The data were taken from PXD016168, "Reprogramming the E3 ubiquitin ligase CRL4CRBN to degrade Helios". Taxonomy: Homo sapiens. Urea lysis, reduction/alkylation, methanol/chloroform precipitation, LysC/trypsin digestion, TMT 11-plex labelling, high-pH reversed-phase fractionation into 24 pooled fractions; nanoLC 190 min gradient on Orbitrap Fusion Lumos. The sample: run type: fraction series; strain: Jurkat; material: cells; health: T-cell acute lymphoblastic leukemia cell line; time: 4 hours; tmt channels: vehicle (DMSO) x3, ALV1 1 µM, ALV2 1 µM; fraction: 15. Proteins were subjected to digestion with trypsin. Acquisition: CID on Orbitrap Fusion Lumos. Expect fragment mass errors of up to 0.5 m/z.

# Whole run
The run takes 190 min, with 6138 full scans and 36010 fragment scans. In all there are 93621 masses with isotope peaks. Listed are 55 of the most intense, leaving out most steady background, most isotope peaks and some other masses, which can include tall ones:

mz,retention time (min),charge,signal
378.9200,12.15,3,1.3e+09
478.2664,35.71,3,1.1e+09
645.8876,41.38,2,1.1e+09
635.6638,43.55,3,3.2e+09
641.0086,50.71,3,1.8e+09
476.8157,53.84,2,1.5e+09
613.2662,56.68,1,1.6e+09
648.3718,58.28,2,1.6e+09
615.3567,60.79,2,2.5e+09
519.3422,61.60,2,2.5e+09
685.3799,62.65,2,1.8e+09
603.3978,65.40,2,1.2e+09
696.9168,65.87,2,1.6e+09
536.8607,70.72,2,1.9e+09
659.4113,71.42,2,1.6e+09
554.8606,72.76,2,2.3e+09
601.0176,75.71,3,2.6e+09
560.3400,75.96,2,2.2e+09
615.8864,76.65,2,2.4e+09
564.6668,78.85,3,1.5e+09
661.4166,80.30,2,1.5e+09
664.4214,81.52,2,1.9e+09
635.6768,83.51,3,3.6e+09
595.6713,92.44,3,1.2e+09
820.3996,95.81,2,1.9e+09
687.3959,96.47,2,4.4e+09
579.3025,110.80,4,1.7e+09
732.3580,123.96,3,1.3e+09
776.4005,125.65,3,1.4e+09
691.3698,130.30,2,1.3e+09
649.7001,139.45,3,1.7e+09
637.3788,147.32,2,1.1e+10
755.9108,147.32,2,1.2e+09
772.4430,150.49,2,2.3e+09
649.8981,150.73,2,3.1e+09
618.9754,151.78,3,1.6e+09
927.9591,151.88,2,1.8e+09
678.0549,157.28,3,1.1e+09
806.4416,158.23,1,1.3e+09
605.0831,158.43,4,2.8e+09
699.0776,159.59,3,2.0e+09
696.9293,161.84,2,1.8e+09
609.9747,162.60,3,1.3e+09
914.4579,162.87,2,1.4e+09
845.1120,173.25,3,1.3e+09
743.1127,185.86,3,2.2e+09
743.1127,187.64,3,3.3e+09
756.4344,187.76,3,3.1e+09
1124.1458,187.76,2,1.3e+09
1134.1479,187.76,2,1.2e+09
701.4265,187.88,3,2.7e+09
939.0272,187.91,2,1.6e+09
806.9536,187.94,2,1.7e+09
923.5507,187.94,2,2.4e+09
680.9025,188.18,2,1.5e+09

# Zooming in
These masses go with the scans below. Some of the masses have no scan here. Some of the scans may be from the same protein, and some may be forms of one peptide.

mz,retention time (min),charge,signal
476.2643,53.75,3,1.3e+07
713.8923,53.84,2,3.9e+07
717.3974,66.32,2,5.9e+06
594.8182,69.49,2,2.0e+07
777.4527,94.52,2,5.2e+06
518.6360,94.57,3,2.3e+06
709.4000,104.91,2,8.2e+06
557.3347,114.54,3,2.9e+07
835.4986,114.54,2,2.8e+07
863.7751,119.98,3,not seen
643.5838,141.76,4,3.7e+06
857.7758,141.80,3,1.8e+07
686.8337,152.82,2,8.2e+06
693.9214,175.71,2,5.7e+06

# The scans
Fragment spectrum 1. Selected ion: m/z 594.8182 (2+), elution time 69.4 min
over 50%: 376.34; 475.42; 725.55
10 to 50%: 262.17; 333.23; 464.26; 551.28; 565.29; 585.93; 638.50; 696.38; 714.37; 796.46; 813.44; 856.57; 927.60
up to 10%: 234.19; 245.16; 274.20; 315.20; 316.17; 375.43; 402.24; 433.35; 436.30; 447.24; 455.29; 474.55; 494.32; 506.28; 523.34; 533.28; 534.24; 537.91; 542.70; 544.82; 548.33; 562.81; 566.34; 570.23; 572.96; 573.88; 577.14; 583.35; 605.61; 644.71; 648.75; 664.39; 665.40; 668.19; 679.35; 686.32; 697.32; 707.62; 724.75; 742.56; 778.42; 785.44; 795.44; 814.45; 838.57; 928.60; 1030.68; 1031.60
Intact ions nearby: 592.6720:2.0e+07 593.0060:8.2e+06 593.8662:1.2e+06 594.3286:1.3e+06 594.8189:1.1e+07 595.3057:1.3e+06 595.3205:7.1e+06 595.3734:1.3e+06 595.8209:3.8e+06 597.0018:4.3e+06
Peak identities: {"234.19": "a2", "245.16": "b2-NH3", "262.17": "b2", "315.20": "b3-H2O", "333.23": "b3", "376.34": "y1", "436.30": "a4", "447.24": "b4-NH3", "464.26": "b4", "475.42": "y2", "533.28": "b5-H2O", "534.24": "b5-NH3", "537.91": "y7(2+)", "551.28": "b5", "585.93": "p-H2O(2+)", "638.50": "y3", "686.32": "a6", "696.38": "b6-H2O", "707.62": "y4-H2O", "714.37": "b6", "725.55": "y4", "785.44": "a7", "795.44": "b7-H2O", "796.46": "b7-NH3", "813.44": "b7", "814.45": "b7 iso1", "856.57": "y5", "927.60": "y6", "928.60": "y6 iso1"}
Best hit: NFAMSYVK[TMT6plex]
Confidence in the match: confident, 99%
Also possible: none close
Protein: Dedicator of cytokinesis protein 2 (DOCK2, Q92608)

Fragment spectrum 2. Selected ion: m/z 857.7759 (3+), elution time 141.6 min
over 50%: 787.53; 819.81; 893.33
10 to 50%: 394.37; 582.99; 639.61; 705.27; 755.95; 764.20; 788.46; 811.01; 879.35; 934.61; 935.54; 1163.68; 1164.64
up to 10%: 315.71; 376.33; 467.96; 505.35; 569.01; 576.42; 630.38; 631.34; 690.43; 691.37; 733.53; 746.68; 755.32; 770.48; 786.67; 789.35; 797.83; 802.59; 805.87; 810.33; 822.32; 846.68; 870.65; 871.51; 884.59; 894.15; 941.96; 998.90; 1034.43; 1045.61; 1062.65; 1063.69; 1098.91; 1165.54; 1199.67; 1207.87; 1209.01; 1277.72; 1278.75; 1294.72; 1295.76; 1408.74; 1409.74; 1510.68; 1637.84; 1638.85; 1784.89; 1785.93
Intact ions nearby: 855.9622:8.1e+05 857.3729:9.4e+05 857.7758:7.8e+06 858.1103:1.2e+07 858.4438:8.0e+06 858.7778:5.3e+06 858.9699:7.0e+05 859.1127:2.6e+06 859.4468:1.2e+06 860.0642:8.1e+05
Peak identities: {"315.71": "b3(2+)", "376.33": "y1", "394.37": "y5(2+)", "467.96": "y6(2+)", "505.35": "y2", "576.42": "y3", "630.38": "b3", "639.61": "b8(2+)", "690.43": "y4", "705.27": "b9(2+)", "746.68": "b10-H2O(2+)", "755.32": "b10(2+)", "770.48": "y5-NH3", "787.53": "y5", "788.46": "y5 iso1", "819.81": "b11(2+)", "893.33": "b12(2+)", "934.61": "y6", "935.54": "y6 iso1", "998.90": "b14(2+)", "1045.61": "y7-NH3", "1062.65": "y7", "1063.69": "y7 iso1", "1163.68": "y8", "1164.64": "b7", "1165.54": "b7 iso1", "1277.72": "b8", "1294.72": "y9", "1295.76": "y9 iso1", "1408.74": "b9", "1409.74": "b9 iso1", "1637.84": "b11", "1784.89": "b12"}
Best hit: [TMT6plex]-REDFQMQLMTQFPNAEK[TMT6plex]
Confidence in the match: confident, 99%
Also possible: none close
Protein: Dedicator of cytokinesis protein 2 (DOCK2, Q92608)

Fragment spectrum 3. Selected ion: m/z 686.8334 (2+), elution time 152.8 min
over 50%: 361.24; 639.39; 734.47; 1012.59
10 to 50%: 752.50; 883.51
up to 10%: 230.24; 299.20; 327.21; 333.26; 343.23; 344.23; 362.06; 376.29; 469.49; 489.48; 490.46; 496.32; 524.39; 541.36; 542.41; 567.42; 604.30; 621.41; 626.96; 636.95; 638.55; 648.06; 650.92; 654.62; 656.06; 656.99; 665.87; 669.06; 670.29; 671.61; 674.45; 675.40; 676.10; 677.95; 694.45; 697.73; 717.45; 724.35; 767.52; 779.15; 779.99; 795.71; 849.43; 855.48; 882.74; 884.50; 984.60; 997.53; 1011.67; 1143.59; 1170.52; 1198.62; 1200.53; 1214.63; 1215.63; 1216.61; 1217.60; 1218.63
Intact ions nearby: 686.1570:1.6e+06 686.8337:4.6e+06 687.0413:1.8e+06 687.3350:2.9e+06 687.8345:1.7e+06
Peak identities: {"333.26": "a1", "344.23": "y2-NH3", "361.24": "y2", "362.06": "y2 iso1", "524.39": "b2", "639.39": "b3", "677.95": "p-H2O(2+)", "734.47": "y5", "752.50": "b4", "849.43": "y6", "883.51": "b5", "884.50": "b5 iso1", "984.60": "a6", "1012.59": "y7", "1198.62": "b7"}
Best hit: [TMT6plex]-MYDLMEWR
Confidence in the match: confident, 99%
Also possible: none close
Protein: Dedicator of cytokinesis protein 2 (DOCK2, Q92608)

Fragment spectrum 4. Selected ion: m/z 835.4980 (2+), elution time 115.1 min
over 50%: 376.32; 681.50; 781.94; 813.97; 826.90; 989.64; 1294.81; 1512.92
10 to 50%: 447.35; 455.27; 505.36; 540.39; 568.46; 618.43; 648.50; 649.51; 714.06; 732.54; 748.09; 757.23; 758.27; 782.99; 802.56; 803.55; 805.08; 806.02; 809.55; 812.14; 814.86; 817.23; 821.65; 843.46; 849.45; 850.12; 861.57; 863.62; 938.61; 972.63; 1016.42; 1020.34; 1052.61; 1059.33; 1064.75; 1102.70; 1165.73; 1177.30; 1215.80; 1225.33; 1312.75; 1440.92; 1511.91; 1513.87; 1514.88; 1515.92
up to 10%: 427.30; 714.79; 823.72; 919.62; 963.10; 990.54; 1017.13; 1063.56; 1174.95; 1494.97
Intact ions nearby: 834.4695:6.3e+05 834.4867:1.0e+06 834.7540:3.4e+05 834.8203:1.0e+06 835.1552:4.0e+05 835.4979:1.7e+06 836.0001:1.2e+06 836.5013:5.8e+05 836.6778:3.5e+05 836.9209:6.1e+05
Peak identities: {"376.32": "y1", "427.30": "a2", "455.27": "b2", "505.36": "y2", "540.39": "a3", "568.46": "b3", "618.43": "y3", "681.50": "b4", "732.54": "y4", "809.55": "b5", "826.90": "p-H2O(2+)", "861.57": "y5", "938.61": "b6", "989.64": "y6", "990.54": "y6 iso1", "1052.61": "b7", "1102.70": "y7", "1165.73": "b8", "1215.80": "y8", "1294.81": "b9"}
Best hit: [TMT6plex]-PQLLQENLEK[TMT6plex]
Confidence in the match: confident, 99%
Also possible: none close
Protein: Dedicator of cytokinesis protein 2 (DOCK2, Q92608)

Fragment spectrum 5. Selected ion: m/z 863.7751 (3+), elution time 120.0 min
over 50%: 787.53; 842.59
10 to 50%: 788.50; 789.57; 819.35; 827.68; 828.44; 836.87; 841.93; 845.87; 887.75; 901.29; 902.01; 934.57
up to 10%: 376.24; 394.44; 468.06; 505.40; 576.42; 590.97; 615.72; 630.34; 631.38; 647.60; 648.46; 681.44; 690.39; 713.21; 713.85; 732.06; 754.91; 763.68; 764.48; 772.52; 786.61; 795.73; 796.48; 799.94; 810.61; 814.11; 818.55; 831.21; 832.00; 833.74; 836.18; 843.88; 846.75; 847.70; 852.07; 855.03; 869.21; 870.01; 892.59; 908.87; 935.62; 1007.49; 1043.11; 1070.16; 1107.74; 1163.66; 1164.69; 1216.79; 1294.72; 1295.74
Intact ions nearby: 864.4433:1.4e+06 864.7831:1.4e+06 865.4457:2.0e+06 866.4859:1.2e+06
Peak identities: {"376.24": "y1", "505.40": "y2", "576.42": "y3", "630.34": "b3", "690.39": "y4", "713.21": "b9(2+)", "787.53": "y5", "827.68": "b11(2+)", "841.93": "y12(2+)", "901.29": "b12(2+)", "934.57": "y6", "935.62": "y6 iso1", "1294.72": "y9", "1295.74": "y9 iso1"}
Best hit: [TMT6plex]-REDFQM[Oxidation]QLMTQFPNAEK[TMT6plex] isolated at M+2
Confidence in the match: fairly confident, 90%
Also possible: [TMT6plex]-REDFQMQLM[Oxidation]TQFPNAEK[TMT6plex] isolated at M+2 [doubtful, 5%]
Positional isomers that this scan does not fully resolve.
Protein: Dedicator of cytokinesis protein 2 (DOCK2, Q92608)

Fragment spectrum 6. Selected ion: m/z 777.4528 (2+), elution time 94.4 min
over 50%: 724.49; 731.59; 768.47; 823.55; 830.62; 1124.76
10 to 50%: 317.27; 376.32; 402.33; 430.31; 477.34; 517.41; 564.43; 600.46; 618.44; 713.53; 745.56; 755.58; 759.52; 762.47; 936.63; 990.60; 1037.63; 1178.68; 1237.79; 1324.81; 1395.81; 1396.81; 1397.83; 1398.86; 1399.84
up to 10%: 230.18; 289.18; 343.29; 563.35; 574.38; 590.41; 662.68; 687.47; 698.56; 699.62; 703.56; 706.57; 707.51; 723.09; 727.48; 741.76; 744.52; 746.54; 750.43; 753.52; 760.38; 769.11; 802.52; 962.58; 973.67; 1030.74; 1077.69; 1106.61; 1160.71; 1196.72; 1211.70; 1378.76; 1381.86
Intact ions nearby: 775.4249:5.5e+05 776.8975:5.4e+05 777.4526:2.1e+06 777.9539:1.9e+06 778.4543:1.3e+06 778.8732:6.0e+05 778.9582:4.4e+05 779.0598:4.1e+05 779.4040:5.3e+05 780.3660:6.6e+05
Peak identities: {"289.18": "a1", "317.27": "b1", "376.32": "y1", "402.33": "a2", "430.31": "b2", "477.34": "y2", "517.41": "b3", "564.43": "y3", "590.41": "a4", "600.46": "b4-H2O", "618.44": "b4", "703.56": "a5", "706.57": "y4-H2O", "707.51": "y4-NH3", "713.53": "b5-H2O", "724.49": "y4", "731.59": "b5", "768.47": "p-H2O(2+)", "802.52": "a6", "823.55": "y5", "830.62": "b6", "936.63": "y6", "962.58": "a7", "990.60": "b7", "1037.63": "y7", "1077.69": "b8", "1106.61": "y8-H2O", "1124.76": "y8", "1160.71": "b9-H2O", "1178.68": "b9", "1237.79": "y9"}
Best hit: [TMT6plex]-SISTLVC[Carbamidomethyl]STK[TMT6plex]
Confidence in the match: confident, 99%
Also possible: none close
Protein: Dedicator of cytokinesis protein 2 (DOCK2, Q92608)

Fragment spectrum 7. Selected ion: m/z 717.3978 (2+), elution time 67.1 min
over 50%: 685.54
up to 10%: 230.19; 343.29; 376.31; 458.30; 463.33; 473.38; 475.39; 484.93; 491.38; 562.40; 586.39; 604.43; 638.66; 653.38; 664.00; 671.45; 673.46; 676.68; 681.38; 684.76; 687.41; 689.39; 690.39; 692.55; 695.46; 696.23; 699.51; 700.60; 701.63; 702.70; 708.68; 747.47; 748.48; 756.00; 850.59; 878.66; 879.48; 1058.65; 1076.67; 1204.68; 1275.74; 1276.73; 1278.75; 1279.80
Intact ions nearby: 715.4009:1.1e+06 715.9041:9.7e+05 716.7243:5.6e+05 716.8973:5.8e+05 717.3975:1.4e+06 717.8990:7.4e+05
Peak identities: {"376.31": "y1", "458.30": "y2-NH3"}
Best hit: [TMT6plex]-NFAM[Oxidation]SYVK[TMT6plex]
Confidence in the match: fairly confident, 90%
Also possible: none close
Protein: Dedicator of cytokinesis protein 2 (DOCK2, Q92608)

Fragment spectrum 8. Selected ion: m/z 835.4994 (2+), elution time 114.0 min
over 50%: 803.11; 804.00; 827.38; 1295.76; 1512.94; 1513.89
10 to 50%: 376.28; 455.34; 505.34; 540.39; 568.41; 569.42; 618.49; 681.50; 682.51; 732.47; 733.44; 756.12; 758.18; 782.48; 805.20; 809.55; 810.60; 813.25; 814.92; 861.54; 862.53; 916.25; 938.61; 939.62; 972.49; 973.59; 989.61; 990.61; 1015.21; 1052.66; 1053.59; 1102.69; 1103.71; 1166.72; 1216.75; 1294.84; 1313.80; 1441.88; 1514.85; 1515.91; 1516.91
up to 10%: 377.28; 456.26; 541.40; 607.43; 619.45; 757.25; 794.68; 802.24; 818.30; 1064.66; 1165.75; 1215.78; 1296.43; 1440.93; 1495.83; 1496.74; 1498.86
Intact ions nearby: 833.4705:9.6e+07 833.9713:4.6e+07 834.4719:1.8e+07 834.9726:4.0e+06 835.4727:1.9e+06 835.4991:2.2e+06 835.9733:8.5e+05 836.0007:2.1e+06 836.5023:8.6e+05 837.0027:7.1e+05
Same precursor as scan 4. Recurring here: scan 4's y1, y2, y3, y4, y5, y6, y7 and y8.
Peak identities: {"376.28": "y1", "377.28": "y1 iso1", "455.34": "b2", "456.26": "b2 iso1", "505.34": "y2", "540.39": "a3", "568.41": "b3", "618.49": "y3", "681.50": "b4", "732.47": "y4", "809.55": "b5", "827.38": "p-NH3(2+)", "861.54": "y5", "938.61": "b6", "989.61": "y6", "1052.66": "b7", "1102.69": "y7", "1165.75": "b8", "1215.78": "y8", "1294.84": "b9"}
Best hit: [TMT6plex]-PQLLQENLEK[TMT6plex]
Confidence in the match: confident, 99%
Also possible: none close
Protein: Dedicator of cytokinesis protein 2 (DOCK2, Q92608)

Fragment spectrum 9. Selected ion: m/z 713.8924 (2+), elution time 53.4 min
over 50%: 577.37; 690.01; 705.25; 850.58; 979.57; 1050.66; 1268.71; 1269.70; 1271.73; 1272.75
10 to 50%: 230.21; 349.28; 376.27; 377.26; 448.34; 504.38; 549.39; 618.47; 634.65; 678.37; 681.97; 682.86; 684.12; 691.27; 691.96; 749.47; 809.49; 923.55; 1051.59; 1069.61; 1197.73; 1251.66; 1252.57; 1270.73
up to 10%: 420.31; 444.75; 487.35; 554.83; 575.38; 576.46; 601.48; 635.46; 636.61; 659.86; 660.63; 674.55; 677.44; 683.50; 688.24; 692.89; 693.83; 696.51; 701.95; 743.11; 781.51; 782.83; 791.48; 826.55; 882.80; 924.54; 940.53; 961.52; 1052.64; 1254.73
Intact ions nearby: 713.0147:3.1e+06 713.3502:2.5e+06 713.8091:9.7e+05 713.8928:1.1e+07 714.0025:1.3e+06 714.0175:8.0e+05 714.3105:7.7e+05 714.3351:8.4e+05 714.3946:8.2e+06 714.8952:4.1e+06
Peak identities: {"349.28": "a1", "376.27": "y1", "377.26": "b1", "420.31": "a2", "448.34": "b2", "487.35": "y2-NH3", "504.38": "y2", "549.39": "a3", "577.37": "b3", "601.48": "y3-NH3", "618.47": "y3", "678.37": "b4", "705.25": "p-H2O(2+)", "749.47": "y4", "781.51": "a5", "791.48": "b5-H2O", "809.49": "b5", "850.58": "y5", "923.55": "b6", "924.54": "b6 iso1", "961.52": "y6-H2O", "979.57": "y6", "1050.66": "y7"}
Best hit: [TMT6plex]-FAETMNQK[TMT6plex]
Confidence in the match: confident, 99%
Also possible: none close
Protein: Dedicator of cytokinesis protein 2 (DOCK2, Q92608)

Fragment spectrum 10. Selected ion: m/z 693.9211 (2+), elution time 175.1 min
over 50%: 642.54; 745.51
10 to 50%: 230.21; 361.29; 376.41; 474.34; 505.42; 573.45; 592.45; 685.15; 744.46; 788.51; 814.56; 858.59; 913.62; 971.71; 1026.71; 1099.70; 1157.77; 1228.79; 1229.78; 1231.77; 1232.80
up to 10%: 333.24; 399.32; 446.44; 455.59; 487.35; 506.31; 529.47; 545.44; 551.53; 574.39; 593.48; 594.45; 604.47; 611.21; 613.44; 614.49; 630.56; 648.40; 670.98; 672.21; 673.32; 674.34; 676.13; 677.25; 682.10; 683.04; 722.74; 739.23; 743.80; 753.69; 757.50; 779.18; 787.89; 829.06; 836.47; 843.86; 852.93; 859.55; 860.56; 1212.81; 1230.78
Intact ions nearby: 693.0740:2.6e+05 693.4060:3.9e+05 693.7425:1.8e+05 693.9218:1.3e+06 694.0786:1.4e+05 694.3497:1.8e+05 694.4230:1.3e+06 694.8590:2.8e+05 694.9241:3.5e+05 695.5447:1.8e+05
Peak identities: {"333.24": "a1", "361.29": "b1", "399.32": "y3-NH3", "446.44": "a2", "474.34": "b2", "529.47": "y4", "545.44": "a3", "573.45": "b3", "574.39": "b3 iso1", "613.44": "b4-NH3", "630.56": "b4", "642.54": "y5", "685.15": "p-H2O(2+)", "745.51": "b5", "757.50": "y6", "814.56": "y7", "858.59": "b6", "859.55": "b6 iso1", "913.62": "y8", "971.71": "b7", "1026.71": "y9", "1099.70": "b8", "1212.81": "b9"}
Best hit: [TMT6plex]-MLVGDIIQIR
Confidence in the match: confident, 99%
Also possible: none close
Protein: Dedicator of cytokinesis protein 2 (DOCK2, Q92608)

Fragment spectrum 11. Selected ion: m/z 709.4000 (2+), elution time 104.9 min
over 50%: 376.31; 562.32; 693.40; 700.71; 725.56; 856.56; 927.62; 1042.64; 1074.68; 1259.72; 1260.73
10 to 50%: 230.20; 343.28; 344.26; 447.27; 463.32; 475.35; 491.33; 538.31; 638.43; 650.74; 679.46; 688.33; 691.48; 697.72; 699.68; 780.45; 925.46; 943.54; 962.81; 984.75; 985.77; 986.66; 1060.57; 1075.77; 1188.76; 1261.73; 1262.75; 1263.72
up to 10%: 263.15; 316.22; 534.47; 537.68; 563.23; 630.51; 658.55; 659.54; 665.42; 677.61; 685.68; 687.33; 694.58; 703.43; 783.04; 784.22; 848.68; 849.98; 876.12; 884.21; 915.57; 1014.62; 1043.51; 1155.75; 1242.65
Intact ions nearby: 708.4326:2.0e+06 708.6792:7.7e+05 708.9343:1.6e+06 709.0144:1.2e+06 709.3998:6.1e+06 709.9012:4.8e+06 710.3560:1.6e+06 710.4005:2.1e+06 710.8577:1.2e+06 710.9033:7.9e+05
Against scan 1, the neutral mass is about 229.16 Da heavier. The peaks in common include scan 1's y1, y2, y3, y4, y5 and y6. Moved by the same mass: that scan's b2 to 491.33, b3 to 562.32, b4 to 693.40, b5 to 780.45, b6 to 943.54.
Peak identities: {"316.22": "a1", "344.26": "b1", "376.31": "y1", "463.32": "a2", "475.35": "y2", "491.33": "b2", "534.47": "a3", "562.32": "b3", "563.23": "b3 iso1", "638.43": "y3", "665.42": "a4", "693.40": "b4", "694.58": "b4 iso1", "700.71": "p-H2O(2+)", "725.56": "y4", "780.45": "b5", "856.56": "y5", "915.57": "a6", "925.46": "b6-H2O", "927.62": "y6", "943.54": "b6", "1014.62": "a7", "1042.64": "b7", "1043.51": "b7 iso1", "1074.68": "y7", "1075.77": "y7 iso1"}
Best hit: [TMT6plex]-NFAMSYVK[TMT6plex]
Confidence in the match: confident, 99%
Also possible: none close
Protein: Dedicator of cytokinesis protein 2 (DOCK2, Q92608)

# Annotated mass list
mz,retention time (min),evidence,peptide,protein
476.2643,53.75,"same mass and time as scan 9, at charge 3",[TMT6plex]-FAETMNQK[TMT6plex],DOCK2
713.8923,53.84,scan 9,[TMT6plex]-FAETMNQK[TMT6plex],DOCK2
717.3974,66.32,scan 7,[TMT6plex]-NFAM[Oxidation]SYVK[TMT6plex],DOCK2
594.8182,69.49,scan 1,NFAMSYVK[TMT6plex],DOCK2
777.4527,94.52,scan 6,[TMT6plex]-SISTLVC[Carbamidomethyl]STK[TMT6plex],DOCK2
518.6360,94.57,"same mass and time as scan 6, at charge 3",[TMT6plex]-SISTLVC[Carbamidomethyl]STK[TMT6plex],DOCK2
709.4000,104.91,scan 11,[TMT6plex]-NFAMSYVK[TMT6plex],DOCK2
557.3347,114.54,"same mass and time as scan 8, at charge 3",[TMT6plex]-PQLLQENLEK[TMT6plex],DOCK2
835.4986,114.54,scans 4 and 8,[TMT6plex]-PQLLQENLEK[TMT6plex],DOCK2
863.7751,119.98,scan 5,[TMT6plex]-REDFQM[Oxidation]QLMTQFPNAEK[TMT6plex] isolated at M+2 (site uncertain),DOCK2
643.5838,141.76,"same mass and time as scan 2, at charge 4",[TMT6plex]-REDFQMQLMTQFPNAEK[TMT6plex],DOCK2
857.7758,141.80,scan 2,[TMT6plex]-REDFQMQLMTQFPNAEK[TMT6plex],DOCK2
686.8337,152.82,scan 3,[TMT6plex]-MYDLMEWR,DOCK2
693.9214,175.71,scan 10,[TMT6plex]-MLVGDIIQIR,DOCK2

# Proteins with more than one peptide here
- Scans 1, 2, 3, 4, 5, 6, 7, 8, 9, 10 and 11: 7 peptides of Dedicator of cytokinesis protein 2 (DOCK2, Q92608). These scans cover residues 121-128, 385-394, 526-533, 601-610, 627-636, 1007-1014 and 1371-1387 of its 1830 residues.